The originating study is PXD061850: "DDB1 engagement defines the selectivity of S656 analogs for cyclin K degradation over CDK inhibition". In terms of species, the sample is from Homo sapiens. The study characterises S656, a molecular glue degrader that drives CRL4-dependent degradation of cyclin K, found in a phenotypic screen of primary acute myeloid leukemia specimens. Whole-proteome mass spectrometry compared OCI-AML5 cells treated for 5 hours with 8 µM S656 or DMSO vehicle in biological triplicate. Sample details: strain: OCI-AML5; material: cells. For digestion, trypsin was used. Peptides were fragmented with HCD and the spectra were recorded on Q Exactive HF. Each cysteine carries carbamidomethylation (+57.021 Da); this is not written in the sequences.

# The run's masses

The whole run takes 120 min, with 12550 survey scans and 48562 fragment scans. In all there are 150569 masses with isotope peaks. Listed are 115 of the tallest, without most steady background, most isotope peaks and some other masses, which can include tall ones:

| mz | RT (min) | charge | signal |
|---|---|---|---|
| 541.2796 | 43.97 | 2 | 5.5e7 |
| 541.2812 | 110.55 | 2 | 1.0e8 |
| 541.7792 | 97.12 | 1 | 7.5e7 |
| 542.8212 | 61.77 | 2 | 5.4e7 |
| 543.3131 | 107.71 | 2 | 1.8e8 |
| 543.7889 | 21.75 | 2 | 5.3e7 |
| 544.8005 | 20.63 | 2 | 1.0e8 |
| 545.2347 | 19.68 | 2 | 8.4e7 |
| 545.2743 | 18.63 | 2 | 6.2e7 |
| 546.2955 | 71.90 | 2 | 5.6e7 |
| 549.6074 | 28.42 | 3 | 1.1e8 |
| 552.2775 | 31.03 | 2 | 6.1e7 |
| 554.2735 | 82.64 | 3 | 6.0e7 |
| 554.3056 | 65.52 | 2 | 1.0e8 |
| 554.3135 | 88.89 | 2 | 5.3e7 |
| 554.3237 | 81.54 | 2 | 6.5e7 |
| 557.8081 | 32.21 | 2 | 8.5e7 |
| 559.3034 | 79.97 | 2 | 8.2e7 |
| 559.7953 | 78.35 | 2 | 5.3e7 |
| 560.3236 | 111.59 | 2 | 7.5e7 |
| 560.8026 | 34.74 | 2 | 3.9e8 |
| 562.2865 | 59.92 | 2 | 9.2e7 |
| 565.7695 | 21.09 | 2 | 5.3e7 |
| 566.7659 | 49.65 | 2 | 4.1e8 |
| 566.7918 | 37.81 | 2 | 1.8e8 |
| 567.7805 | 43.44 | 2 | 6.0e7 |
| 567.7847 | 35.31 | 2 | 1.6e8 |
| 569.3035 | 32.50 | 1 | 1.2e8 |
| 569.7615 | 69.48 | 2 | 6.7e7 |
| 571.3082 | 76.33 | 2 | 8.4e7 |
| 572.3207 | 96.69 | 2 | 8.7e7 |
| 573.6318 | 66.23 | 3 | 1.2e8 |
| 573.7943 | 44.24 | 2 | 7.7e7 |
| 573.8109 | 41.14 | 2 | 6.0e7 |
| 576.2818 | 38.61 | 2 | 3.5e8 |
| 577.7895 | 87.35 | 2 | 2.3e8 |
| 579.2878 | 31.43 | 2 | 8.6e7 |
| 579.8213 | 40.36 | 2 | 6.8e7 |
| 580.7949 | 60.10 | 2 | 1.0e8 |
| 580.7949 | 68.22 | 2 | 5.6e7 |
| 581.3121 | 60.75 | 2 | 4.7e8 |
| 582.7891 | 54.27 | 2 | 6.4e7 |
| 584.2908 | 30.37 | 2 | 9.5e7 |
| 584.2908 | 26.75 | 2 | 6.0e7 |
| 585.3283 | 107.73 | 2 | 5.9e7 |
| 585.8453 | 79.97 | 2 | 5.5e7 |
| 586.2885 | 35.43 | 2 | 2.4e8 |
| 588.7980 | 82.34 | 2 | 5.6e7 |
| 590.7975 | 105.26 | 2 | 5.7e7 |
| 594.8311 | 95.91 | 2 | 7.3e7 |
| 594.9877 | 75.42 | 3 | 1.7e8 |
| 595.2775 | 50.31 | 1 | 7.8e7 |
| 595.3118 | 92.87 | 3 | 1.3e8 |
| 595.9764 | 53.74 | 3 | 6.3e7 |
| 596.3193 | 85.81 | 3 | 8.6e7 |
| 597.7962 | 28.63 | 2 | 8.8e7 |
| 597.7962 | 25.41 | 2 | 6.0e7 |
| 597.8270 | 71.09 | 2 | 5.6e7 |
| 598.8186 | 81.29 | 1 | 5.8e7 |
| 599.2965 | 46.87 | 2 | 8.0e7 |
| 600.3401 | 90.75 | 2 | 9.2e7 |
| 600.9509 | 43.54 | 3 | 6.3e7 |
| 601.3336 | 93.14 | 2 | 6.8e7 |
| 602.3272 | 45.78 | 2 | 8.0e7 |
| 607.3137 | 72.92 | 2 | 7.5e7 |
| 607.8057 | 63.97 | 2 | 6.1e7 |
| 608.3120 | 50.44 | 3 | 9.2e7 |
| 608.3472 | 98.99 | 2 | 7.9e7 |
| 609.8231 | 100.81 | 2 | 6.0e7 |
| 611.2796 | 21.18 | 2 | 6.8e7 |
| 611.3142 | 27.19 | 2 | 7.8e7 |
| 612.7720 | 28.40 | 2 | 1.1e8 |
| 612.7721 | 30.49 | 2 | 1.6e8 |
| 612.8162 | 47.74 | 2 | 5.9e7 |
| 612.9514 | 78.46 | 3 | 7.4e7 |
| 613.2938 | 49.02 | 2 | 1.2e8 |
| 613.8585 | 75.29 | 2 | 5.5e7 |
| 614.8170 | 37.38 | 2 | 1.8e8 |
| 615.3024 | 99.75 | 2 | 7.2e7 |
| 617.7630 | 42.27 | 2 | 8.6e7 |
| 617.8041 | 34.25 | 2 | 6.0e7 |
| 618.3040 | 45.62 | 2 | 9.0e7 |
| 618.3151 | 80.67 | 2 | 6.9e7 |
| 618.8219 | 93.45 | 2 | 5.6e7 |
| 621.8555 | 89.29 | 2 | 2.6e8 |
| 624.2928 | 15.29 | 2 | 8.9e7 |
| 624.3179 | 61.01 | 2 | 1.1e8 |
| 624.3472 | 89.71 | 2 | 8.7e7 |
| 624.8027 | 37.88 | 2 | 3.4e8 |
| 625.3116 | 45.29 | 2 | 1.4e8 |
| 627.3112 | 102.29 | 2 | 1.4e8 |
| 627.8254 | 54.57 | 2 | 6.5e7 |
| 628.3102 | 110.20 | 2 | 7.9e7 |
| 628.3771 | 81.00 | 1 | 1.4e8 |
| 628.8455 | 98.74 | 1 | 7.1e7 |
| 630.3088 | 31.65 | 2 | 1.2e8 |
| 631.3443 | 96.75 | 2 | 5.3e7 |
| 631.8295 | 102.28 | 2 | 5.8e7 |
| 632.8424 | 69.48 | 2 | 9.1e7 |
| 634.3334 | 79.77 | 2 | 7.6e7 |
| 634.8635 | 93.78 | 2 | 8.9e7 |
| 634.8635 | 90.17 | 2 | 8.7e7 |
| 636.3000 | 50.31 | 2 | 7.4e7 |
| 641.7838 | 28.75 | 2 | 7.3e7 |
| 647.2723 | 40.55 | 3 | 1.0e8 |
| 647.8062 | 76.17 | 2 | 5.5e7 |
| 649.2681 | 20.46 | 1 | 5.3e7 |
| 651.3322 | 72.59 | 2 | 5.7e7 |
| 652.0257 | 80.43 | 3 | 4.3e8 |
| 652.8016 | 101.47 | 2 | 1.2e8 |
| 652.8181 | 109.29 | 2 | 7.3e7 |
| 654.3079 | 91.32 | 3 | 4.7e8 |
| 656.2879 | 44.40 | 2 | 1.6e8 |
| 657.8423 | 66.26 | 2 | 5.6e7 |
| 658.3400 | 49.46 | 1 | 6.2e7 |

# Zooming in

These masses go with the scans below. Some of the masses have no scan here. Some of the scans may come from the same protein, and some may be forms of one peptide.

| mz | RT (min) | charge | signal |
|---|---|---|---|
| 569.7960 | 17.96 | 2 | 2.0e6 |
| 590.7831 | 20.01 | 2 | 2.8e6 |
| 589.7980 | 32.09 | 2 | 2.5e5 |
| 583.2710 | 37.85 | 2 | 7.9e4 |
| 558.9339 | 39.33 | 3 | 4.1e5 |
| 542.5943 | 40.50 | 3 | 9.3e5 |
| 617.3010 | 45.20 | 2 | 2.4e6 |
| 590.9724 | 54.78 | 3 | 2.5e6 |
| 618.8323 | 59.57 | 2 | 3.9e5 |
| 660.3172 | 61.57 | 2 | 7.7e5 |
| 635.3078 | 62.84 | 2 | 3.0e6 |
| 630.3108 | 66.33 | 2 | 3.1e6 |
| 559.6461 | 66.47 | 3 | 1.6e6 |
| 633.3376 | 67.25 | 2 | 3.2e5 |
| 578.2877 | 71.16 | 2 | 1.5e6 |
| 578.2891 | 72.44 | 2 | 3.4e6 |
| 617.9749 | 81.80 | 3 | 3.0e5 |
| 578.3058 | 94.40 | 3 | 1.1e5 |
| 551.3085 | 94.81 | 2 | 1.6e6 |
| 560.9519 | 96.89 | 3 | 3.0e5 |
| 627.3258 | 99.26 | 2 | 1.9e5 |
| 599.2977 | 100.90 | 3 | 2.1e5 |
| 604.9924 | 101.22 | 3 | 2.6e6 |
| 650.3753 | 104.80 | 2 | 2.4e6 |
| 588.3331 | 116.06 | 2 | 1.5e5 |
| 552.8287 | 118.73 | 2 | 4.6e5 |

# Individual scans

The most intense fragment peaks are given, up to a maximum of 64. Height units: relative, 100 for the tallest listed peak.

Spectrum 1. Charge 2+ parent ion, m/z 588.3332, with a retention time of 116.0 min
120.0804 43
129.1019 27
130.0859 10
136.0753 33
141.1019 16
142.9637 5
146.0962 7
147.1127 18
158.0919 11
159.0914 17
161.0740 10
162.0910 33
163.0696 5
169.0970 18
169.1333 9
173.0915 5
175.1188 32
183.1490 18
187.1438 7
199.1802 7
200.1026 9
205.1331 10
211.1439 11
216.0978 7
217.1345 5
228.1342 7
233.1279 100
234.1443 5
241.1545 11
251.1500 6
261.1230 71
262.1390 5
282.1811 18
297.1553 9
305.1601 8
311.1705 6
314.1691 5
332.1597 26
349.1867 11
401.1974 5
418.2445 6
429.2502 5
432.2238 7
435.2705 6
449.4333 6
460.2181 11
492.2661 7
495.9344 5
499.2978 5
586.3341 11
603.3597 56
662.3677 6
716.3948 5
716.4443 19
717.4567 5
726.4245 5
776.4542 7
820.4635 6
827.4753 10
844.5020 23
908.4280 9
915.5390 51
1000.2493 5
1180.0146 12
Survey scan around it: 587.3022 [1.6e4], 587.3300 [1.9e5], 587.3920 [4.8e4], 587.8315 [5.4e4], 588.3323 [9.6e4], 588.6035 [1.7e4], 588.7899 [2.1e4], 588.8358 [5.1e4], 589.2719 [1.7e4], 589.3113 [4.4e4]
Fragment ions: 120.08 (imm F), 136.08 (imm Y), 141.10 (int. PA-CO), 158.09 (y1-NH3), 162.09 (a1), 169.10 (int. PA), 175.12 (y1), 183.15 (int. LP-CO), 200.10 (int. AQ), 211.14 (int. LP), 233.13 (a2), 261.12 (b2), 282.18 (int. LPA), 305.16 (y2-NH3), 332.16 (b3), 418.24 (y3-NH3), 429.25 (int. PALF), 432.22 (a4), 435.27 (y3), 460.22 (b4), 586.33 (y5-NH3), 603.36 (y5), 716.44 (y6), 827.48 (y7-NH3), 844.50 (y7), 915.54 (y8)
Call: (+26.02)-YAAQLPALFR (prob. 85%) or none of these (prob. 15%)
From: Proline-, glutamic acid- and leucine-rich protein 1 (PELP1, Q8IZL8)

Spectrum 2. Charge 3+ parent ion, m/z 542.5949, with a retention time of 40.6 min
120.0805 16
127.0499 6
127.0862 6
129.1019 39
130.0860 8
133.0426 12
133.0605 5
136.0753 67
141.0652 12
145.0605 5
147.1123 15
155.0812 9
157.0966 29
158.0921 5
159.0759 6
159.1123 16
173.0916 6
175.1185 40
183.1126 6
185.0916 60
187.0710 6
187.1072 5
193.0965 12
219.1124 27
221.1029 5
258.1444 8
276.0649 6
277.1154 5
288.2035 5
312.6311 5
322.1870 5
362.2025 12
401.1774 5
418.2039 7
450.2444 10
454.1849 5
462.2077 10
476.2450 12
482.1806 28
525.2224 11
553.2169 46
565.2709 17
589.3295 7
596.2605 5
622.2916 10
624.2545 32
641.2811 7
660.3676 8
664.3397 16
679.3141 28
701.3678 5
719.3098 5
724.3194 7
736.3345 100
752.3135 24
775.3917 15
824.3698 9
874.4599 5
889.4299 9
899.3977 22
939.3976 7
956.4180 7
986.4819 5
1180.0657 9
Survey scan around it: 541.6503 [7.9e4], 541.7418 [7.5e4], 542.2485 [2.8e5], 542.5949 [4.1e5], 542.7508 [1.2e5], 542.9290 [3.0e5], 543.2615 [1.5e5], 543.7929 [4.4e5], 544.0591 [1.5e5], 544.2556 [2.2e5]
Fragment ions: 129.10 (y1-H2O), 130.09 (y1-NH3), 133.04 (imm C(cam)), 147.11 (y1), 173.09 (y3-NH3^2+), 221.10 (b2), 258.14 (y2-NH3), 277.12 (b5^2+), 312.63 (b6^2+), 362.20 (y3), 454.18 (a4), 476.25 (y4), 482.18 (b4), 525.22 (a5), 553.22 (b5), 589.33 (y5), 596.26 (a6), 624.25 (b6), 660.37 (y6), 724.32 (a7), 752.31 (b7), 775.39 (y7), 874.46 (y8)
Call: (+26.02)-HGTCAAQVDALNSQK (prob. 85%) or none of these (prob. 15%)
From: Ribonuclease T2 (RNASET2, O00584)

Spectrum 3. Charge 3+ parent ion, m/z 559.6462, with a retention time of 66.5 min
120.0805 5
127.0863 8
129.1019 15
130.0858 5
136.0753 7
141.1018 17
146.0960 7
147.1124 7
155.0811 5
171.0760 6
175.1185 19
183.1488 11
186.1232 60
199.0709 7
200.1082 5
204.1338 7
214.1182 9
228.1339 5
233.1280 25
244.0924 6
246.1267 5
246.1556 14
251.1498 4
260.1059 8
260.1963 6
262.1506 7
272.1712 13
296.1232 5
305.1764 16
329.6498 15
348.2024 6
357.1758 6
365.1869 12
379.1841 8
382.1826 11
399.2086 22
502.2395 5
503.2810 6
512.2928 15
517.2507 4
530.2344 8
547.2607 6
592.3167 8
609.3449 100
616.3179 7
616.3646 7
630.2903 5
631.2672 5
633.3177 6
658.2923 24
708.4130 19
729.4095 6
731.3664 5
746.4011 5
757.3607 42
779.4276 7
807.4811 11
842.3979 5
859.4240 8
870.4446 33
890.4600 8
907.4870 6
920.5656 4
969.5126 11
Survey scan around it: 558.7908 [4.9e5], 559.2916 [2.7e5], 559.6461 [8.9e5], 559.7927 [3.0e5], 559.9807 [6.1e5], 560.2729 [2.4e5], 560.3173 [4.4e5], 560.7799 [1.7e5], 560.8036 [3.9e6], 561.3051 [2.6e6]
Fragment ions: 127.09 (int. GP-CO), 155.08 (int. GP), 171.08 (a2), 175.12 (y1), 199.07 (b2), 200.11 (y3^2+), 228.13 (int. QV), 251.15 (int. LH), 262.15 (y2), 296.12 (b3), 305.18 (y5^2+), 329.65 (b6^2+), 348.20 (int. PLH), 379.18 (b7^2+), 382.18 (y3-NH3), 399.21 (y3), 502.24 (a5), 512.29 (y4), 530.23 (b5), 592.32 (y5-NH3), 609.34 (y5), 658.29 (b6), 708.41 (y6), 757.36 (b7), 807.48 (y7), 870.44 (b8), 920.57 (y8), 969.51 (b9)
Call: (+26.02)-DGPPHQVLVVPLHSR (prob. 85%) or none of these (prob. 15%)
From: Pre-rRNA-processing protein TSR1 homolog (TSR1, Q2NL82)

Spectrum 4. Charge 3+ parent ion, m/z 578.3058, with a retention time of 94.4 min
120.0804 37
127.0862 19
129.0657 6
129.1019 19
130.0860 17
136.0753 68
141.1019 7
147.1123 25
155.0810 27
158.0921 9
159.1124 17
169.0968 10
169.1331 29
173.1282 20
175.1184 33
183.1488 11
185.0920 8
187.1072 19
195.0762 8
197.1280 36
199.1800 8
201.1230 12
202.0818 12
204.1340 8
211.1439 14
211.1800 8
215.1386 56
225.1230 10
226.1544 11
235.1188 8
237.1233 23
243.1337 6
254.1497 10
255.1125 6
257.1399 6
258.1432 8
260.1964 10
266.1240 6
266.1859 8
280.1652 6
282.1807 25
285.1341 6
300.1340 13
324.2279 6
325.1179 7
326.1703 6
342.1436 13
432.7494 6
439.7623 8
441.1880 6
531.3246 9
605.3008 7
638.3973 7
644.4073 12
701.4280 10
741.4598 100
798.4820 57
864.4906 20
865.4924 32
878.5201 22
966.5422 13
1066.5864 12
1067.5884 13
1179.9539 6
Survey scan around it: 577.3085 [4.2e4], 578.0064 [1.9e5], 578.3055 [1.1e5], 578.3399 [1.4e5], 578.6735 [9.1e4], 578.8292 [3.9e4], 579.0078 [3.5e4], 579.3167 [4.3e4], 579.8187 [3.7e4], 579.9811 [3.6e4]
Fragment ions: 120.08 (imm F), 136.08 (imm Y), 158.09 (y1-NH3), 175.12 (y1), 215.14 (a2), 225.12 (b2-H2O), 243.13 (b2), 324.23 (int. PLL), 326.17 (b3-H2O), 439.76 (y8^2+), 531.32 (y5), 644.41 (y6), 741.46 (y7), 878.52 (y8)
Call: ELTYSNFHPLLVSGR (prob. 90%)
From: Lymphocyte antigen 75 (LY75, O60449)

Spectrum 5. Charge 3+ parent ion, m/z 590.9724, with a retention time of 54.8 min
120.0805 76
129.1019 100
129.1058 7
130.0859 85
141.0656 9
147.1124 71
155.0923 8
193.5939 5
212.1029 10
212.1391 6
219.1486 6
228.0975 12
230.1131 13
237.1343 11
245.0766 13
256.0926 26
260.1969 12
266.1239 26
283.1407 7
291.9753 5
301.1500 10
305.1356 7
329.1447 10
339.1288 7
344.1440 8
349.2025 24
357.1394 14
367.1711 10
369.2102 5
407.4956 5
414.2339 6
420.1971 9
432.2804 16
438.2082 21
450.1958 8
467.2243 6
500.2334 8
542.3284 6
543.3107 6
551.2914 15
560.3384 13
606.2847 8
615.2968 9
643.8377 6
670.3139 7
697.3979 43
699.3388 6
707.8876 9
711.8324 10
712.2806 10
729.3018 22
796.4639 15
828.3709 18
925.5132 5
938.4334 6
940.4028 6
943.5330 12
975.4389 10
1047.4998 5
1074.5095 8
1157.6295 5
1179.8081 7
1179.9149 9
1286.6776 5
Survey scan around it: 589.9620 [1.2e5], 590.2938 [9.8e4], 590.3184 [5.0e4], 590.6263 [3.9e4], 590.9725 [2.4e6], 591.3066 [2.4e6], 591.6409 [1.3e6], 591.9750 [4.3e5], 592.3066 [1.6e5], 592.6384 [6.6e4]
Fragment ions: 120.08 (imm F), 129.10 (y1-H2O), 130.09 (y1-NH3), 141.07 (b1), 147.11 (y1), 212.10 (int. QT-H2O), 228.10 (a2), 230.11 (int. QT), 237.13 (int. VH), 245.08 (int. ED), 256.09 (b2), 260.20 (y2), 266.12 (int. HQ), 283.14 (int. QTA-H2O), 301.15 (int. QTA), 329.14 (a3), 339.13 (b3-H2O), 344.14 (int. EDV), 349.20 (y6^2+), 357.14 (b3), 367.17 (int. HQT), 414.23 (int. QTAI), 432.28 (y4), 438.21 (int. HQTA), 467.22 (b4-H2O), 542.33 (y5-H2O), 543.31 (y5-NH3), 560.34 (y5), 606.28 (b10^2+), 643.84 (y11^2+), 670.31 (b11^2+), 697.40 (y6), 707.89 (y12^2+), 711.83 (b12-H2O^2+), 712.28 (b6-NH3), 729.30 (b6), 796.46 (y7), 828.37 (b7), 943.53 (y8), 975.44 (b8), 1074.51 (b9), 1157.63 (y10), 1286.68 (y11)
Call: (+26.02)-NDTKEDVFVHQTAIK (prob. 90%)
From: Y-box-binding protein 1 (YBX1, P67809) (or a close relative)

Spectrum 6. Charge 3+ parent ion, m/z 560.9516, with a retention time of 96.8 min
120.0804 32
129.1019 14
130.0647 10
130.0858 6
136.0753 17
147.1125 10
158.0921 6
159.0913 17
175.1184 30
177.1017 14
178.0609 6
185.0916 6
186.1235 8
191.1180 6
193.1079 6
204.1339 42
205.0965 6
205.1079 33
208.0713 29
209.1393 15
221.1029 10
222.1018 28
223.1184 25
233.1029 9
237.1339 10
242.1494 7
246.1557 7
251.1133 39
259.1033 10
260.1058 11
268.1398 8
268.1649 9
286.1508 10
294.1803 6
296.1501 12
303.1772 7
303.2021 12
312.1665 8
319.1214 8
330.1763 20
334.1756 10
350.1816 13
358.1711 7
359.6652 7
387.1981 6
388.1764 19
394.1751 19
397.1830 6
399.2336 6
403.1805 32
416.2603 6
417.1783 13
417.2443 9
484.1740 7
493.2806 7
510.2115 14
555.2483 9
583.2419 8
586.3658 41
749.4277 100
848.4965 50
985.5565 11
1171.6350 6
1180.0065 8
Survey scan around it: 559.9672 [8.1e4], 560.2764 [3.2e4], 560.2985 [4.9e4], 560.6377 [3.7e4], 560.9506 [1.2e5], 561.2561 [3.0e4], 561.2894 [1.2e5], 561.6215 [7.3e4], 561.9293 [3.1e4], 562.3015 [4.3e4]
Fragment ions: 136.08 (imm Y), 158.09 (y1-NH3), 159.09 (imm W), 175.12 (y1), 209.14 (int. HV-CO), 223.12 (a2), 233.10 (b2-H2O), 237.13 (int. HV), 242.15 (int. LQ), 251.11 (b2), 260.11 (int. VC), 286.15 (y2-NH3), 303.18 (y2), 334.18 (int. YGL), 350.18 (b3), 399.23 (y3-NH3), 416.26 (y3), 417.18 (b6^2+), 484.17 (int. CWH), 493.28 (y8^2+), 510.21 (b4), 583.24 (int. HVCW), 586.37 (y5), 749.43 (y6), 848.50 (y7), 985.56 (y8), 1171.64 (y9)
Call: (+26.02)-SHVCWHVYGLLQR (prob. 85%) or none of these (prob. 15%)
From: N-alpha-acetyltransferase 15, NatA auxiliary subunit (NAA15, Q9BXJ9) (or a close relative)

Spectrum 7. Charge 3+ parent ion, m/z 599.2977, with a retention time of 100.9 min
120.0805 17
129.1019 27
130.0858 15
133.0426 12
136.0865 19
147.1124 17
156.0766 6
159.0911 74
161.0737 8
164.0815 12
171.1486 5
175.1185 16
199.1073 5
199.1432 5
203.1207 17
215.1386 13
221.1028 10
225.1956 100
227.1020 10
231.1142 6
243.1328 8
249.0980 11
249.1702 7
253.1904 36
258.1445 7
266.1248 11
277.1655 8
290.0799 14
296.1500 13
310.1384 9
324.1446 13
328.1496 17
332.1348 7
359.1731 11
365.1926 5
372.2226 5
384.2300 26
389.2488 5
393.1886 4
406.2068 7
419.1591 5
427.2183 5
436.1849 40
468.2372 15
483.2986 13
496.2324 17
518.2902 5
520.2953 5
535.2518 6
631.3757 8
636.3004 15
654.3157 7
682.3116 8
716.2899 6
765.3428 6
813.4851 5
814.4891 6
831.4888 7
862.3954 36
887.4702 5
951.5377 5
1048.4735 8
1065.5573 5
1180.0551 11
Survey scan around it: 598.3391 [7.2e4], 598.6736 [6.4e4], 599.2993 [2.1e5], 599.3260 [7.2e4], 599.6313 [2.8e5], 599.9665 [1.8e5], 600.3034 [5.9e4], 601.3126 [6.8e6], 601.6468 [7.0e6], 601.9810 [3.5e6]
Fragment ions: 129.10 (y1-H2O), 130.09 (y1-NH3), 133.04 (imm C(cam)), 147.11 (y1), 159.09 (imm W), 199.11 (int. PE-CO), 203.12 (int. MV-CO), 225.20 (a2), 227.10 (int. PE), 231.11 (int. MV), 253.19 (b2), 258.14 (y2-H2O), 266.12 (int. QH), 290.08 (int. CE), 296.15 (int. HW-CO), 310.14 (y5-NH3^2+), 324.14 (int. HW), 328.15 (int. PET), 359.17 (int. MVQ), 365.19 (int. VQH), 384.23 (b3), 419.16 (y3-NH3), 427.22 (int. PETV), 436.18 (y3), 483.30 (b4), 496.23 (int. MVQH), 535.25 (y4), 636.30 (y5), 716.29 (int. PETVCE), 765.34 (y6), 862.40 (y7), 1048.47 (y8)
Call: (+26.02)-LIMVQHWPETVCEK (prob. 90%)
From: Ribonuclease T2 (RNASET2, O00584)

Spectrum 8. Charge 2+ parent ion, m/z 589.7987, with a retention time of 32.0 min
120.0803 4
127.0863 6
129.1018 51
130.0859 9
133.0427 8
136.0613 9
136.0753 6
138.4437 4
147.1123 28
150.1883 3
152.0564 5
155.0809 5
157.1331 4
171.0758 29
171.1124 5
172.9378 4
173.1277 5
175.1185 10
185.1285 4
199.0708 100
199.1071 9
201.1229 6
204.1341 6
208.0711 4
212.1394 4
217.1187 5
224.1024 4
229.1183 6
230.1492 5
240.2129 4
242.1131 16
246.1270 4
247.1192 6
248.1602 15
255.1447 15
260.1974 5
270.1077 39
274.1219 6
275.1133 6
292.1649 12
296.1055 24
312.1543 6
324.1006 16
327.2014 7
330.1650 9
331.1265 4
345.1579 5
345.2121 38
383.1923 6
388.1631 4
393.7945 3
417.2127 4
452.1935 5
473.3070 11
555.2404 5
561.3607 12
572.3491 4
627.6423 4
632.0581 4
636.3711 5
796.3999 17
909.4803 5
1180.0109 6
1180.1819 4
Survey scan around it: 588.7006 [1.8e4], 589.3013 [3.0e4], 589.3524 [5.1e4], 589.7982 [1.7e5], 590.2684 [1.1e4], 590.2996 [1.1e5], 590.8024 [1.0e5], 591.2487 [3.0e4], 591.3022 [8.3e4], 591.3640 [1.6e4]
Fragment ions: 129.10 (y1-H2O), 130.09 (y1-NH3), 133.04 (imm C(cam)), 136.08 (imm Y), 147.11 (y1), 157.13 (int. AI-CO), 171.08 (a2), 171.11 (int. PT-CO), 185.13 (int. AI), 199.07 (b2), 199.11 (int. PT), 230.15 (y2-H2O), 242.11 (a3), 246.13 (int. IC-CO), 248.16 (y2), 270.11 (b3), 274.12 (int. IC), 292.16 (int. YK), 296.11 (int. CY-CO), 324.10 (int. CY), 327.20 (y3-H2O), 345.16 (int. AIC), 345.21 (y3), 383.19 (b4), 452.19 (int. CYK), 473.31 (y4), 636.37 (y5), 796.40 (y6), 909.48 (y7)
Call: (+26.02)-DGAICYKPTK (prob. 85%) or none of these (prob. 15%)
From: Lymphocyte antigen 75 (LY75, O60449)

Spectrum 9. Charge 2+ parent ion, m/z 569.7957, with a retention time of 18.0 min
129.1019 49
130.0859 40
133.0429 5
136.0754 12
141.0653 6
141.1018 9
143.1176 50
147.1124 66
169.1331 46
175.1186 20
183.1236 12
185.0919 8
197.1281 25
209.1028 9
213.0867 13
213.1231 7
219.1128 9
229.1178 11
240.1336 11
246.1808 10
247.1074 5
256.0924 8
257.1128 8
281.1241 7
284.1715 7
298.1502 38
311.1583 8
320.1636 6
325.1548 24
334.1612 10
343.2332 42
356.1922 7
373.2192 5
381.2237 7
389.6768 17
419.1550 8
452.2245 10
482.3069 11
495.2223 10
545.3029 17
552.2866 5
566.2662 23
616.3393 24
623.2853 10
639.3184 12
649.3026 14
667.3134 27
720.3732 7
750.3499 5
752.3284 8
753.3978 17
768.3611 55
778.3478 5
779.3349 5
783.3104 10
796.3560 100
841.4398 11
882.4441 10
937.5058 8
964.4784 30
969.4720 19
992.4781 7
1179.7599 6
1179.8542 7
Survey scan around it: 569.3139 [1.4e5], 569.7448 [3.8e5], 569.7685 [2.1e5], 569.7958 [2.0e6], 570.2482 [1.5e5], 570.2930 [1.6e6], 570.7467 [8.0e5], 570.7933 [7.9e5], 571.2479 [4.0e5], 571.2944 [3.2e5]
Fragment ions: 129.10 (y1-H2O), 130.09 (y1-NH3), 147.11 (y1), 169.13 (int. PV-CO), 183.12 (b1), 185.09 (int. DP-CO), 197.13 (int. PV), 213.09 (int. DP), 246.18 (y2), 281.12 (b2-NH3), 298.15 (b2), 325.15 (b6-H2O^2+), 334.16 (b6^2+), 343.23 (y3), 389.68 (b7-H2O^2+), 452.22 (b4), 566.27 (b5), 639.32 (a6), 649.30 (b6-H2O), 667.31 (b6), 768.36 (a7), 778.35 (b7-H2O), 779.33 (b7-NH3), 796.36 (b7), 841.44 (y8), 964.48 (a9), 992.48 (b9)
Call: (+26.02)-RDPGNTEPVK (prob. 80%) or none of these (prob. 20%)
From: Pre-rRNA-processing protein TSR1 homolog (TSR1, Q2NL82), if the peptide is right

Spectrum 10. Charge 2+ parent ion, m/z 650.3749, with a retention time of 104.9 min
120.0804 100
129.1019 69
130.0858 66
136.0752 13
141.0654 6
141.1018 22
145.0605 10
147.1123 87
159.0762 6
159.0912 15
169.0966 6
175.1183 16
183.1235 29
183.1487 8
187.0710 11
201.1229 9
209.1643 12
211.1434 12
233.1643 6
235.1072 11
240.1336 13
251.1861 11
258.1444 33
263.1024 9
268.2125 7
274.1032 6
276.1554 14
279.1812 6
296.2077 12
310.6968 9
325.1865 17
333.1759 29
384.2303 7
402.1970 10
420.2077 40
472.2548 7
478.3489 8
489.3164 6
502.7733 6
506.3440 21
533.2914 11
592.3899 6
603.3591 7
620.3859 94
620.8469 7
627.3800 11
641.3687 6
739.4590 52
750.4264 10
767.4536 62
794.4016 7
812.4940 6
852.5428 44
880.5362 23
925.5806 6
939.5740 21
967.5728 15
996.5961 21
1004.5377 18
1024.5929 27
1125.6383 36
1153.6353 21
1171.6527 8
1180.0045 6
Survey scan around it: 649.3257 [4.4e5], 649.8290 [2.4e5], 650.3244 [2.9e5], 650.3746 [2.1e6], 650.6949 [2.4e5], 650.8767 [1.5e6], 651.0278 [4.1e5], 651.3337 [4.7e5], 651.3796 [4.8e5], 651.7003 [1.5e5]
Fragment ions: 120.08 (imm F), 129.10 (y1-H2O), 130.09 (y1-NH3), 145.06 (int. SG), 147.11 (y1), 159.08 (int. GE-CO), 183.12 (b1), 183.15 (int. LP-CO), 187.07 (int. GE), 201.12 (int. LS), 211.14 (int. LP), 258.14 (y2-H2O), 268.21 (a2), 274.10 (int. SGE), 276.16 (y2), 279.18 (b2-NH3), 296.21 (b2), 310.70 (b5^2+), 325.19 (int. PLN), 333.18 (y3), 384.23 (b6^2+), 402.20 (y4-H2O), 420.21 (y4), 472.25 (int. PLNF), 478.35 (a4), 489.32 (b4-NH3), 502.77 (y9^2+), 506.34 (b4), 533.29 (y5), 592.39 (a5), 603.36 (b5-NH3), 620.39 (b5), 641.37 (p-H2O^2+), 739.46 (a6), 750.43 (b6-NH3), 767.45 (b6), 794.40 (y7), 852.54 (a7), 880.54 (b7), 939.57 (a8), 967.57 (b8), 996.60 (a9), 1004.54 (y9), 1024.59 (b9), 1125.64 (a10), 1153.64 (b10)
Call: (+26.02)-RLPLNFLSGEK (prob. 85%) or none of these (prob. 15%)
From: N-alpha-acetyltransferase 15, NatA auxiliary subunit (NAA15, Q9BXJ9)

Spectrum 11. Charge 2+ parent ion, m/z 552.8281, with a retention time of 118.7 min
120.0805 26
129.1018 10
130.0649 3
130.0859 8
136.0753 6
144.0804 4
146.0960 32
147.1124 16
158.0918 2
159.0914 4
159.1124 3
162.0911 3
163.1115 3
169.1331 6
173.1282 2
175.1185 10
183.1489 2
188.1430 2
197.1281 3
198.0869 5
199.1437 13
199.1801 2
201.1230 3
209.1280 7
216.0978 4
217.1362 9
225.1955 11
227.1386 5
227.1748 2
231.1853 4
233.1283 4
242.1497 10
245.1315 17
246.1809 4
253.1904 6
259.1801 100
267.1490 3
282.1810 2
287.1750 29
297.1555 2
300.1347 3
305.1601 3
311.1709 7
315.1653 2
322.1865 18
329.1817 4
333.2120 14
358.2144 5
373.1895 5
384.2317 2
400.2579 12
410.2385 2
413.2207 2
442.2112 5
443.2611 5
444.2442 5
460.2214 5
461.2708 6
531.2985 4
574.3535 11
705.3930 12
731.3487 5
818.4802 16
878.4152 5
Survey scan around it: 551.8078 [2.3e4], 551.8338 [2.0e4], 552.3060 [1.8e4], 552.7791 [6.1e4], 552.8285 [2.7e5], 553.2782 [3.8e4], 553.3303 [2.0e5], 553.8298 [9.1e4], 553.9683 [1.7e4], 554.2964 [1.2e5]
Fragment ions: 120.08 (imm F), 129.10 (y1-H2O), 130.09 (y1-NH3), 146.10 (a1), 147.11 (y1), 198.09 (int. QS-H2O), 199.18 (int. LL-CO), 216.10 (int. QS), 217.14 (int. LM-CO), 227.17 (int. LL), 242.15 (int. LQ), 245.13 (int. LM), 246.18 (y2), 259.18 (a2), 287.18 (b2), 297.16 (int. QSV-H2O), 311.17 (int. LQS-H2O), 315.17 (int. QSV), 329.18 (int. LQS), 333.21 (y3), 358.21 (int. LLM), 373.19 (int. MLQ), 400.26 (b3), 443.26 (y4-H2O), 444.24 (y4-NH3), 460.22 (int. MLQS), 461.27 (y4), 531.30 (b4), 574.35 (y5), 705.39 (y6), 818.48 (y7)
Call: (+26.02)-FLLMLQSVK (prob. 85%) or none of these (prob. 15%)
From: N-alpha-acetyltransferase 15, NatA auxiliary subunit (NAA15, Q9BXJ9) (or a close relative)

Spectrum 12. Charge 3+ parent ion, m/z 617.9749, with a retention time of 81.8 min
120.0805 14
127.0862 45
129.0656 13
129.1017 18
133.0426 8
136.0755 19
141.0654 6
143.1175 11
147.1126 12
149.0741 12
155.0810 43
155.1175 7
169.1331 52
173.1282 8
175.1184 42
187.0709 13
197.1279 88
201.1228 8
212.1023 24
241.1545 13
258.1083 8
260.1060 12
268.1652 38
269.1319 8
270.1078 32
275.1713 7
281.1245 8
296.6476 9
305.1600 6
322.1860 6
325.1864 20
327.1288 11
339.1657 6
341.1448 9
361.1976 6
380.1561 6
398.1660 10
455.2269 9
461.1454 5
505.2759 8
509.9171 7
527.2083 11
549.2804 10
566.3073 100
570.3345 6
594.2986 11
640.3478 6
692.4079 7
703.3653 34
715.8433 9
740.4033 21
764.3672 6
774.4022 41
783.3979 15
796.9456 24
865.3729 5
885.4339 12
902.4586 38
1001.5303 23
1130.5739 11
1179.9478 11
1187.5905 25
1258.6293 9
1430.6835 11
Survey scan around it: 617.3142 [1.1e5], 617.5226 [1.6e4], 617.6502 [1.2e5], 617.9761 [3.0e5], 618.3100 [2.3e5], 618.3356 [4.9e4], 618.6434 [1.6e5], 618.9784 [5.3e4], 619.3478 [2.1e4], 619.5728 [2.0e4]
Fragment ions: 120.08 (imm F), 127.09 (int. GP-CO), 129.07 (int. GA), 155.08 (int. GP), 169.13 (a2), 175.12 (y1), 187.07 (int. DA), 197.13 (b2), 212.10 (int. GPG), 258.11 (int. AGE), 268.17 (b3), 270.11 (int. PGD), 305.16 (y2-NH3), 322.19 (y2), 325.19 (b4), 327.13 (int. GPGD), 341.14 (int. PGDA), 398.17 (int. PGDAG), 527.21 (int. PGDAGE), 549.28 (y4-NH3), 566.31 (y4), 703.37 (y5), 715.84 (y13^2+), 764.37 (y14^2+), 774.40 (y6), 885.43 (y7-NH3), 902.46 (y7), 1001.53 (y8), 1130.57 (y9), 1187.59 (y10), 1258.63 (y11), 1430.68 (y13)
Call: (+26.02)-LGAGPGDAGEVQAHPFFR (prob. 90%)
From: Ribosomal protein S6 kinase beta-1 (RPS6KB1, P23443)

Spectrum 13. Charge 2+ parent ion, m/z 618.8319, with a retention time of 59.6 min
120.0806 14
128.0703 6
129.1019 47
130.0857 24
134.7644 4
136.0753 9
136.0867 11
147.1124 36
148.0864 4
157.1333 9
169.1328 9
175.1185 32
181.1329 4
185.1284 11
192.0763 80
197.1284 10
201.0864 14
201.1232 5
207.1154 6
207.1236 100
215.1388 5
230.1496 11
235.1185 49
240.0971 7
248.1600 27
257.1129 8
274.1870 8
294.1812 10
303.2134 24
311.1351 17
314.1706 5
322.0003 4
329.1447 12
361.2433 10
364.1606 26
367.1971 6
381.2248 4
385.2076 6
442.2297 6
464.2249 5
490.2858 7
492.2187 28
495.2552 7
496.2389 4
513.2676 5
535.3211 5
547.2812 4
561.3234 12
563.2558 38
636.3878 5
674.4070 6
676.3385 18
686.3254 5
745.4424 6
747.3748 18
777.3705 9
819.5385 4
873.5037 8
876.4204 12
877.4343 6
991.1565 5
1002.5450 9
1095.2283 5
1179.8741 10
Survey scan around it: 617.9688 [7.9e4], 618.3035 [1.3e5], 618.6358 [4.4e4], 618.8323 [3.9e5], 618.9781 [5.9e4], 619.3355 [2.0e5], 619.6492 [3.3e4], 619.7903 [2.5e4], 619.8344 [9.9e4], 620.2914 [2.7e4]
Fragment ions: 129.10 (y1-H2O), 130.09 (y1-NH3), 147.11 (y1), 157.13 (int. AL-CO), 185.13 (int. AL), 197.13 (int. LT-H2O), 201.09 (int. AE), 207.12 (a2), 215.14 (int. LT), 230.15 (y2-H2O), 235.12 (b2), 248.16 (y2), 311.14 (int. EQA-H2O), 314.17 (int. LAE), 329.14 (int. EQA), 361.24 (y3), 364.16 (b3), 385.21 (int. ALAE), 442.23 (int. EQAL), 464.22 (a4), 490.29 (y4), 492.22 (b4), 495.26 (b9^2+), 561.32 (y5), 563.26 (b5), 674.41 (y6), 676.34 (b6), 745.44 (y7), 747.37 (b7), 873.50 (y8), 876.42 (b8), 1002.55 (y9)
Call: (+26.02)-AHEQALAELTK (prob. 90%)
From: Superkiller complex protein 2 (SKIC2, Q15477)

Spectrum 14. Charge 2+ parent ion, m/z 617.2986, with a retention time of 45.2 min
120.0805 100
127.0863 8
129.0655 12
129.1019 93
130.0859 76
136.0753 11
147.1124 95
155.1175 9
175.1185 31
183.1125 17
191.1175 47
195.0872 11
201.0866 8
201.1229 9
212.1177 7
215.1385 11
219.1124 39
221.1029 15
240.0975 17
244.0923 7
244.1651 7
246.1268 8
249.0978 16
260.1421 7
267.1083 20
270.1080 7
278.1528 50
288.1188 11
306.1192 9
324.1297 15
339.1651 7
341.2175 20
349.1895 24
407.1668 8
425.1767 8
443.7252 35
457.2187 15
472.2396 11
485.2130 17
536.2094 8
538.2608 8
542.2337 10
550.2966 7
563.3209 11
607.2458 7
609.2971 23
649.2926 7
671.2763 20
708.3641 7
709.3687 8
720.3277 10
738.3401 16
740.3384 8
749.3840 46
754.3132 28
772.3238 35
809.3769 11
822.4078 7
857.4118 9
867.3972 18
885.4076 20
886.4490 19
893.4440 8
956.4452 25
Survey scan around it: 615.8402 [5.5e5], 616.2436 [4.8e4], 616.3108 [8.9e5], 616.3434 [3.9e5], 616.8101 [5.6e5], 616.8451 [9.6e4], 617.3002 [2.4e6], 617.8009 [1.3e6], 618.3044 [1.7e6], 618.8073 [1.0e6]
Fragment ions: 120.08 (imm F), 129.10 (y1-H2O), 130.09 (y1-NH3), 147.11 (y1), 191.12 (a2), 195.09 (int. HG), 201.09 (int. AE), 215.14 (int. TL), 219.11 (b2), 249.10 (int. EH-H2O), 260.14 (y2-H2O), 267.11 (int. EH), 270.11 (int. GET-H2O), 278.15 (y2), 288.12 (int. GET), 306.12 (int. EHG-H2O), 324.13 (int. EHG), 349.19 (y3), 425.18 (int. HGET), 443.73 (y8^2+), 457.22 (a4), 485.21 (b4), 542.23 (b5), 563.32 (y5), 671.28 (b6), 749.38 (y7), 754.31 (b7-H2O), 772.32 (b7), 857.41 (a8), 867.40 (b8-H2O), 885.41 (b8), 886.45 (y8), 956.45 (b9)
Call: FAEHGETLAMK (prob. 99%)
From: N-alpha-acetyltransferase 15, NatA auxiliary subunit (NAA15, Q9BXJ9) (or a close relative)

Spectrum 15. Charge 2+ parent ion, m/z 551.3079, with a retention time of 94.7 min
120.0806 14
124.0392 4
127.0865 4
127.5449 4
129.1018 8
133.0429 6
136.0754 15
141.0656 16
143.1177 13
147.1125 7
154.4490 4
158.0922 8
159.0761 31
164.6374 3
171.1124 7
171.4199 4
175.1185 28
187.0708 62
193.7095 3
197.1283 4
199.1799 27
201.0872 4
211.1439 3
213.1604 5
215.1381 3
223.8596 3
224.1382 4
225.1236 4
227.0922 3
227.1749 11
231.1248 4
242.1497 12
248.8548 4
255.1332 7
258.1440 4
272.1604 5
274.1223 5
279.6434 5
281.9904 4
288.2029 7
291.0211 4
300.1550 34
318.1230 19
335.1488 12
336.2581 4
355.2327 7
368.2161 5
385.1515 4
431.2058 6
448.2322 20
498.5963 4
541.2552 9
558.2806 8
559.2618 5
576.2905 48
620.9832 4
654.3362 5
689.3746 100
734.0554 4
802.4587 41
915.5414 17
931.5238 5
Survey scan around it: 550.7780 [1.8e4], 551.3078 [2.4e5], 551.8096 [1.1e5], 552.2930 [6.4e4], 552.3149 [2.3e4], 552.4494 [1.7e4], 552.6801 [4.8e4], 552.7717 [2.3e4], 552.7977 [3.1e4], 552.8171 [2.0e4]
Fragment ions: 133.04 (imm C(cam)), 158.09 (y1-NH3), 159.08 (a2), 175.12 (y1), 187.07 (b2), 199.18 (int. LL-CO), 227.17 (int. LL), 242.15 (int. LQ), 272.16 (a3), 274.12 (int. LC), 300.16 (b3), 318.12 (y2-NH3), 335.15 (y2), 355.23 (int. LLQ), 431.21 (y3-NH3), 448.23 (y3), 558.28 (y4-H2O), 559.26 (y4-NH3), 576.29 (y4), 689.37 (y5), 802.46 (y6), 915.54 (y7)
Call: GELLLQLCR (prob. 99%)
From: N-alpha-acetyltransferase 15, NatA auxiliary subunit (NAA15, Q9BXJ9)

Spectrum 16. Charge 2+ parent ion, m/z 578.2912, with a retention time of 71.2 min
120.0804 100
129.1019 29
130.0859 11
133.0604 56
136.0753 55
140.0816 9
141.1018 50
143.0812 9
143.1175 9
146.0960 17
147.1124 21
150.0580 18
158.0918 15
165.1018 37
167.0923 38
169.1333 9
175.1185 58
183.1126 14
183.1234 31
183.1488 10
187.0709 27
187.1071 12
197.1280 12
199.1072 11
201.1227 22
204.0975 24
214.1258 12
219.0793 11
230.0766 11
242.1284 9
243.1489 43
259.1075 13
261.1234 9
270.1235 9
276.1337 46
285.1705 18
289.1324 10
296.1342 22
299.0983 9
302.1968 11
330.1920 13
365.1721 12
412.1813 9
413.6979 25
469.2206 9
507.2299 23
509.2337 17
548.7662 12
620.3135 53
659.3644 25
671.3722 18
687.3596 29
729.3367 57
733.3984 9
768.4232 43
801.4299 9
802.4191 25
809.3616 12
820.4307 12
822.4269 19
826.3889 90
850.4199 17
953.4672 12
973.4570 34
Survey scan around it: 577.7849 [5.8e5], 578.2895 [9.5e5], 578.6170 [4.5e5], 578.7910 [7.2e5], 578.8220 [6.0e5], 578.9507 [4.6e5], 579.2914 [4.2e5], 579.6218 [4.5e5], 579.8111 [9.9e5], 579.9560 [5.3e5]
Fragment ions: 120.08 (imm F), 136.08 (imm Y), 158.09 (y1-NH3), 175.12 (y1), 183.12 (b1), 289.13 (y2-NH3), 302.20 (a2), 330.19 (b2), 365.17 (y5^2+), 413.70 (y6^2+), 469.22 (y3), 659.36 (a5), 687.36 (b5), 729.34 (y5), 809.36 (y6-NH3), 822.43 (a6), 826.39 (y6), 850.42 (b6), 973.46 (y7)
Call: (+26.02)-RFPPYYMR (prob. 90%)
From: Y-box-binding protein 1 (YBX1, P67809)

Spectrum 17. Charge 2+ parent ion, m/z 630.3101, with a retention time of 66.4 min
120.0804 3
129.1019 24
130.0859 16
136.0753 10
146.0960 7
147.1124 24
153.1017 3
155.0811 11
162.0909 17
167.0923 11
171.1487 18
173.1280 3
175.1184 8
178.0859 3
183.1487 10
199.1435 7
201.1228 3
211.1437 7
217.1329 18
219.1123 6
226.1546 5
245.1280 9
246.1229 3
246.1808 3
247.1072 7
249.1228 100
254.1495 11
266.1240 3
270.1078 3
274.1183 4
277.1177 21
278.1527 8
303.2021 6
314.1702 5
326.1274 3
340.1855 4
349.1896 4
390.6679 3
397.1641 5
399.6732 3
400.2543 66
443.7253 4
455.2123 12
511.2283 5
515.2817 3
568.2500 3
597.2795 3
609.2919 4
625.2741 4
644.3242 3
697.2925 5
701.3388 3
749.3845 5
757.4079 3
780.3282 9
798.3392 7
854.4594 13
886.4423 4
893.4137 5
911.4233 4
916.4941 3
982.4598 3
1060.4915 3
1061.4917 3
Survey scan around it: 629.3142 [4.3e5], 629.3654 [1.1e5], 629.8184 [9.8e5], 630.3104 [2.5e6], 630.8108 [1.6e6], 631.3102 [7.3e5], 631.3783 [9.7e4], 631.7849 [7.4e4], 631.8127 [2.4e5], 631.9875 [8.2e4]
Compared with scan 14, the neutral mass is about 26.02 Da heavier. Recurring here: that scan's y1, y2, y3, y7, y8 and y8^2+. Shifted by that mass: that scan's b2 to 245.13, b4 to 511.23, b5 to 568.25, b6 to 697.29, b7 to 798.34.
Fragment ions: 120.08 (imm F), 129.10 (y1-H2O), 130.09 (y1-NH3), 146.10 (a1), 147.11 (y1), 217.13 (a2), 245.13 (b2), 278.15 (y2), 349.19 (y3), 390.67 (b7-H2O^2+), 399.67 (b7^2+), 443.73 (y8^2+), 511.23 (b4), 568.25 (b5), 697.29 (b6), 749.38 (y7), 780.33 (b7-H2O), 798.34 (b7), 886.44 (y8), 893.41 (b8-H2O), 911.42 (b8), 982.46 (b9)
Call: (+26.02)-FAEHGETLAMK (prob. 75%) or none of these (prob. 25%)
From: N-alpha-acetyltransferase 15, NatA auxiliary subunit (NAA15, Q9BXJ9) (or a close relative), if the peptide is right

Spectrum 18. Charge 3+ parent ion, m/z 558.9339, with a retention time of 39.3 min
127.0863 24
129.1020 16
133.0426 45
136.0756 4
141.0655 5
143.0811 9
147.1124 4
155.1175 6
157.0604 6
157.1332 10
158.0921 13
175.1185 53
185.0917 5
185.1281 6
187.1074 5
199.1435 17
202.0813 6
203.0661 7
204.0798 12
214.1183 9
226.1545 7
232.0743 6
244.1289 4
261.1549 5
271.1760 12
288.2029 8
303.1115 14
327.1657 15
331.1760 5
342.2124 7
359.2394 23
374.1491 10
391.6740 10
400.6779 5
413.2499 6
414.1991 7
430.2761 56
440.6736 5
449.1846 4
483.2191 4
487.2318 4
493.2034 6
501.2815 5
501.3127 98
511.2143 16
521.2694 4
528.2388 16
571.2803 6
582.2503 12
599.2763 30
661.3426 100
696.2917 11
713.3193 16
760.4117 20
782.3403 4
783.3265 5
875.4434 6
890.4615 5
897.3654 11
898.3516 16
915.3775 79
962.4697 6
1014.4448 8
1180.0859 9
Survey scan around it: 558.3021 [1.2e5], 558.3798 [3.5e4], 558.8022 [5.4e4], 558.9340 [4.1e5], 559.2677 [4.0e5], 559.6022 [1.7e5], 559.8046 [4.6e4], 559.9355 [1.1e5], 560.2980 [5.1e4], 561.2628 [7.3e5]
Fragment ions: 133.04 (imm C(cam)), 143.08 (int. AA), 155.12 (b1), 157.13 (int. AL-CO), 158.09 (y1-NH3), 175.12 (y1), 185.13 (int. AL), 202.08 (int. SN), 203.07 (int. DS), 204.08 (int. CA-CO), 214.12 (int. AAA), 232.07 (int. CA), 271.18 (y2-NH3), 288.20 (y2), 303.11 (int. CAA), 327.17 (b3), 331.18 (y6^2+), 342.21 (y3-NH3), 359.24 (y3), 374.15 (int. CAAA), 391.67 (b8-H2O^2+), 400.68 (b8^2+), 413.25 (y4-NH3), 414.20 (b4), 430.28 (y4), 449.18 (b9-H2O^2+), 501.31 (y5), 511.21 (b5-NH3), 528.24 (b5), 571.28 (a6), 582.25 (b6-NH3), 599.28 (b6), 661.34 (y6), 696.29 (b7-NH3), 713.32 (b7), 760.41 (y7), 782.34 (b8-H2O), 783.33 (b8-NH3), 875.44 (y8), 897.37 (b9-H2O), 898.35 (b9-NH3), 915.38 (b9), 962.47 (y9), 1014.44 (b10)
Call: (+26.02)-KGDSNANSDVCAAALR (prob. 85%) or none of these (prob. 15%)
From: Proline-, glutamic acid- and leucine-rich protein 1 (PELP1, Q8IZL8)

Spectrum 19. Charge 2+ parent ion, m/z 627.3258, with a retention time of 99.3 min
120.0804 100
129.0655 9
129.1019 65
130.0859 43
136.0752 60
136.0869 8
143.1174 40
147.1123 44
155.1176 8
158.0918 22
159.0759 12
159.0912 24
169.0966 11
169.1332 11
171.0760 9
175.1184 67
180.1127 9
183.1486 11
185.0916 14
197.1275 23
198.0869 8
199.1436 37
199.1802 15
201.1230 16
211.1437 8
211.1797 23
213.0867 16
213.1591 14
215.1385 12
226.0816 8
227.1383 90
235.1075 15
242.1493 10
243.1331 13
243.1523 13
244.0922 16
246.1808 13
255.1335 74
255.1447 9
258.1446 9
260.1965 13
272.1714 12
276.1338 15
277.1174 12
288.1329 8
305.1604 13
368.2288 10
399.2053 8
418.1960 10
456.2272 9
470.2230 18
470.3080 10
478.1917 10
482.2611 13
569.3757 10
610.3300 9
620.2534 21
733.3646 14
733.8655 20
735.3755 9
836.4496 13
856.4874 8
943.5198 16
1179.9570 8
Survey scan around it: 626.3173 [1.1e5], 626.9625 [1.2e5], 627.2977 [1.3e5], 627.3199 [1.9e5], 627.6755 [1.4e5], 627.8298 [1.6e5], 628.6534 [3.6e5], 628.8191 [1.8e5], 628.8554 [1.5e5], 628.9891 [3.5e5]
Fragment ions: 120.08 (imm F), 129.10 (y1-H2O), 130.09 (y1-NH3), 136.08 (imm Y), 147.11 (y1), 227.14 (a2), 246.18 (y2), 255.13 (b2), 418.20 (b3), 478.19 (int. SDFQ), 620.25 (b5), 836.45 (y7)
Call: (+26.02)-LDYSDFQIVK (prob. 85%) or none of these (prob. 15%)
From: Acylphosphatase-1 (ACYP1, P07311)

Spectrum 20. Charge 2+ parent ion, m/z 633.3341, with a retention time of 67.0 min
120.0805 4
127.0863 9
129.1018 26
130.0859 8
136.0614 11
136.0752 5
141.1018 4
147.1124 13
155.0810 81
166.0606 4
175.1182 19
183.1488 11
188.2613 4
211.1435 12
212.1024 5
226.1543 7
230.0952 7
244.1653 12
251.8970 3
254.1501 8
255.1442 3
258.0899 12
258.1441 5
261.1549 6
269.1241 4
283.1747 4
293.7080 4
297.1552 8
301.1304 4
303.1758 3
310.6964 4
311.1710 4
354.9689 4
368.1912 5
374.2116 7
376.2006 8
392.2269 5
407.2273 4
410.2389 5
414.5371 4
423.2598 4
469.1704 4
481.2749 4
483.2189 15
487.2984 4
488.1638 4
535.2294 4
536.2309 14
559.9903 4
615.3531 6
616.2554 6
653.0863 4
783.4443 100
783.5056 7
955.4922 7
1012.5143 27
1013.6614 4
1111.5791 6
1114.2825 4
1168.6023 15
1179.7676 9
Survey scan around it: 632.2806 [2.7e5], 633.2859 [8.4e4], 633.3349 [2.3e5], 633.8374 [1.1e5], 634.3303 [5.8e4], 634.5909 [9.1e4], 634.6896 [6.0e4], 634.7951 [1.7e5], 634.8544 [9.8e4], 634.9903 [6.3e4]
Fragment ions: 127.09 (a2), 155.08 (b2), 175.12 (y1), 226.15 (a3), 254.15 (b3), 283.17 (a4), 297.16 (int. PAQ), 303.18 (y2), 311.17 (b4), 368.19 (b5), 374.21 (y3), 392.23 (y7^2+), 410.24 (int. PAQL), 481.27 (int. PAQLA), 483.22 (b6), 487.30 (y4), 615.35 (y5), 783.44 (y7), 955.49 (y9), 1012.51 (y10), 1111.58 (y11), 1168.60 (y12)
Call: PGVGGDPAQLAQR (prob. 99%)
From: Syntaxin-7 (STX7, O15400)

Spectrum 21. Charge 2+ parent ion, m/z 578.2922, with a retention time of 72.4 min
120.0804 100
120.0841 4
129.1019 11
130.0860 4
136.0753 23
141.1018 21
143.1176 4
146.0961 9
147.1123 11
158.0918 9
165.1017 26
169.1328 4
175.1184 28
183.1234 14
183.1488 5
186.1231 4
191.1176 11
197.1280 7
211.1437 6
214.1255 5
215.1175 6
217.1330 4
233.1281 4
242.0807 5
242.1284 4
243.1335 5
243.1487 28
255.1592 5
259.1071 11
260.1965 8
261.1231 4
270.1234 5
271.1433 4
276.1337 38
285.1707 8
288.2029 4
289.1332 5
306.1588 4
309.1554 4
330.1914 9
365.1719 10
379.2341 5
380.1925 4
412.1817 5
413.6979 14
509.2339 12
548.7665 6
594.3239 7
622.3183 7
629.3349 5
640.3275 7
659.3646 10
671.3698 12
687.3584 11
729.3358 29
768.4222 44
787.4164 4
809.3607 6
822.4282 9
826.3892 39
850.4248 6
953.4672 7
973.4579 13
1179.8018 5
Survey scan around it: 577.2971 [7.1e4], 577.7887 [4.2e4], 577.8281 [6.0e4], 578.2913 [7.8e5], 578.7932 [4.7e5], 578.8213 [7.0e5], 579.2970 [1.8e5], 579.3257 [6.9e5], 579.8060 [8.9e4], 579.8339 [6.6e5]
Same precursor as scan 16. Shared peaks include that scan's b5, b6, y1, y5, y5^2+, y6, y6^2+ and y7.
Fragment ions: 120.08 (imm F), 136.08 (imm Y), 158.09 (y1-NH3), 175.12 (y1), 183.12 (b1), 233.13 (int. PY-CO), 261.12 (int. PY), 289.13 (y2-NH3), 306.16 (y2), 330.19 (b2), 365.17 (y5^2+), 413.70 (y6^2+), 659.36 (a5), 687.36 (b5), 729.34 (y5), 809.36 (y6-NH3), 822.43 (a6), 826.39 (y6), 850.42 (b6), 973.46 (y7)
Call: (+26.02)-RFPPYYMR (prob. 90%)
From: Y-box-binding protein 1 (YBX1, P67809)

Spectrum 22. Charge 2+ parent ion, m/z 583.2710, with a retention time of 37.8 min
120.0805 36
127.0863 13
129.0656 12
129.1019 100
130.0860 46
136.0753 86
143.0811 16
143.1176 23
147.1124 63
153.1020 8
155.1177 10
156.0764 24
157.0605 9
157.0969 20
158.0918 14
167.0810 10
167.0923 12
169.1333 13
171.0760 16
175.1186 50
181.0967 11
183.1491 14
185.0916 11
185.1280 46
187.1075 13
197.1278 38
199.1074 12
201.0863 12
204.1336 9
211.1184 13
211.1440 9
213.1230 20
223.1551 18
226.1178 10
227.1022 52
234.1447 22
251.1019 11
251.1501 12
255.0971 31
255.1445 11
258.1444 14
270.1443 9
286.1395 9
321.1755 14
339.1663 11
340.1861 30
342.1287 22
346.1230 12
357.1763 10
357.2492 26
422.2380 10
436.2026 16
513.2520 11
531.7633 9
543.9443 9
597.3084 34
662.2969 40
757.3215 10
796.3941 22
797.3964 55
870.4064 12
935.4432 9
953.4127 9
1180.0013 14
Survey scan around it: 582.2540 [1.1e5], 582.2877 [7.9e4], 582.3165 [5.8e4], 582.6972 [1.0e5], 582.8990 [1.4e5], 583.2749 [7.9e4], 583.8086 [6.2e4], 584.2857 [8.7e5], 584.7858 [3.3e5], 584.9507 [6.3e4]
Fragment ions: 120.08 (imm F), 129.10 (y1-H2O), 130.09 (y1-NH3), 147.11 (y1), 185.13 (a2), 213.12 (b2), 234.14 (y2), 270.14 (b3), 321.18 (y3), 339.17 (b4-H2O), 342.13 (int. PED), 357.18 (b4), 436.20 (y4), 662.30 (y6), 953.41 (y9)
Call: (+26.02)-VSGSFPEDSSK (prob. 90%)
From: Syntaxin-7 (STX7, O15400)

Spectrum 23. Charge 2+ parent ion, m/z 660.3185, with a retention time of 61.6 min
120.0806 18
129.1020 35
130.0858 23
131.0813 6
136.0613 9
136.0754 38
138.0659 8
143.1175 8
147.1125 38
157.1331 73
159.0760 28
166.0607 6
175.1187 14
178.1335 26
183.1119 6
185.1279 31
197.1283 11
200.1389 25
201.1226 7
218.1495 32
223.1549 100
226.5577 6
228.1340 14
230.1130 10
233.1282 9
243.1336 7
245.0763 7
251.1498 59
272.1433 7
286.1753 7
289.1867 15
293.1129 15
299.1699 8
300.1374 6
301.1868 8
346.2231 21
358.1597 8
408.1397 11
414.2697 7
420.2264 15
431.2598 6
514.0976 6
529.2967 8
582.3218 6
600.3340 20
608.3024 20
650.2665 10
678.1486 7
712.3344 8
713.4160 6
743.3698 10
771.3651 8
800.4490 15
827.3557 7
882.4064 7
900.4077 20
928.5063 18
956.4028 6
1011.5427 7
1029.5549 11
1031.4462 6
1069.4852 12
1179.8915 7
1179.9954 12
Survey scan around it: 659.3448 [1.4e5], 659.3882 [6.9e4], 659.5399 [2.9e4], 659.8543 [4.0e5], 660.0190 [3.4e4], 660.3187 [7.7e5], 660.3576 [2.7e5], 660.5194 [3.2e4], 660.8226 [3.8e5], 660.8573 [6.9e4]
Fragment ions: 129.10 (y1-H2O), 130.09 (y1-NH3), 136.08 (imm Y), 147.11 (y1), 200.14 (y2-H2O), 201.12 (y2-NH3), 218.15 (y2), 223.15 (a2), 243.13 (int. LE), 245.08 (int. ED), 251.15 (b2), 289.19 (y3), 293.11 (int. YE), 346.22 (b3-H2O), 358.16 (int. LED), 408.14 (int. EDY), 420.23 (y4), 608.30 (b5), 712.33 (y6), 743.37 (a6), 771.37 (b6), 827.36 (y7), 900.41 (b7), 956.40 (y8), 1031.45 (b8), 1069.49 (y9)
Call: HLLEDYEMAAK (prob. 99%)
From: N-alpha-acetyltransferase 15, NatA auxiliary subunit (NAA15, Q9BXJ9)

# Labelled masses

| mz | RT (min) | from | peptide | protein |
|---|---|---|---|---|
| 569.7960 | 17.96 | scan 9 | (+26.02)-RDPGNTEPVK (uncertain) | TSR1, if the peptide is right |
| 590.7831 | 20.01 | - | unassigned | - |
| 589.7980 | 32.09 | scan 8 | (+26.02)-DGAICYKPTK | LY75 |
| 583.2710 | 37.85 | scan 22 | (+26.02)-VSGSFPEDSSK | STX7 |
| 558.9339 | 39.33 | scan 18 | (+26.02)-KGDSNANSDVCAAALR | PELP1 |
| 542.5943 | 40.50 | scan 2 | (+26.02)-HGTCAAQVDALNSQK | RNASET2 |
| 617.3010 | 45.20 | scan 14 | FAEHGETLAMK | NAA15 (or a close relative) |
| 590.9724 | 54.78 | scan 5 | (+26.02)-NDTKEDVFVHQTAIK | YBX1 (or a close relative) |
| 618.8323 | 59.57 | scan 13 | (+26.02)-AHEQALAELTK | SKIC2 |
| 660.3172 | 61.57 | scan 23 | HLLEDYEMAAK | NAA15 |
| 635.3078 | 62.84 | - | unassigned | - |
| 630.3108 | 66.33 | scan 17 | (+26.02)-FAEHGETLAMK (uncertain) | NAA15 (or a close relative), if the peptide is right |
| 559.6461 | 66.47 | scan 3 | (+26.02)-DGPPHQVLVVPLHSR | TSR1 |
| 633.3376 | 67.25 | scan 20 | PGVGGDPAQLAQR | STX7 |
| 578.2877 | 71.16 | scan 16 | (+26.02)-RFPPYYMR | YBX1 |
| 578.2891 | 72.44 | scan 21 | (+26.02)-RFPPYYMR | YBX1 |
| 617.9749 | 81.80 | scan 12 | (+26.02)-LGAGPGDAGEVQAHPFFR | RPS6KB1 |
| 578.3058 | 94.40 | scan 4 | ELTYSNFHPLLVSGR | LY75 |
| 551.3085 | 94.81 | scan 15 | GELLLQLCR | NAA15 |
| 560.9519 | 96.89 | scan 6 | (+26.02)-SHVCWHVYGLLQR | NAA15 (or a close relative) |
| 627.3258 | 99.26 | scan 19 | (+26.02)-LDYSDFQIVK | ACYP1 |
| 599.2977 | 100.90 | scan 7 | (+26.02)-LIMVQHWPETVCEK | RNASET2 |
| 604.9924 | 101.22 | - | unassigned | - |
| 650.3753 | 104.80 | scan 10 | (+26.02)-RLPLNFLSGEK | NAA15 |
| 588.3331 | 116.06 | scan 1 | (+26.02)-YAAQLPALFR | PELP1 |
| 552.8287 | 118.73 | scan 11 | (+26.02)-FLLMLQSVK | NAA15 (or a close relative) |

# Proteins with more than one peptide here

- Scans 1 and 18: 2 peptides of Proline-, glutamic acid- and leucine-rich protein 1 (PELP1, Q8IZL8). These scans cover residues 161-170 and 512-527 of its 1130 residues.
- Scans 2 and 7: 2 peptides of Ribonuclease T2 (RNASET2, O00584). These scans cover residues 37-50 and 118-132 of its 256 residues.
- Scans 4 and 8: 2 peptides of Lymphocyte antigen 75 (LY75, O60449). These scans cover residues 1030-1044 and 1507-1516 of its 1722 residues.
- Scans 5, 16 and 21: 2 peptides of Y-box-binding protein 1 (YBX1, P67809). These scans cover residues 78-92 and 192-199 of its 324 residues. 1 of the peptides could also come from a close relative.
- Scans 6, 10, 11, 14, 15 and 23: 6 peptides of N-alpha-acetyltransferase 15, NatA auxiliary subunit (NAA15, Q9BXJ9). These scans cover residues 42-52, 79-91, 159-169, 231-239, 295-305 and 688-696 of its 866 residues. 3 of the peptides could also come from a close relative. Scan 17 may belong here too.
- Scans 20 and 22: 2 peptides of Syntaxin-7 (STX7, O15400). These scans cover residues 5-17 and 128-138 of its 261 residues.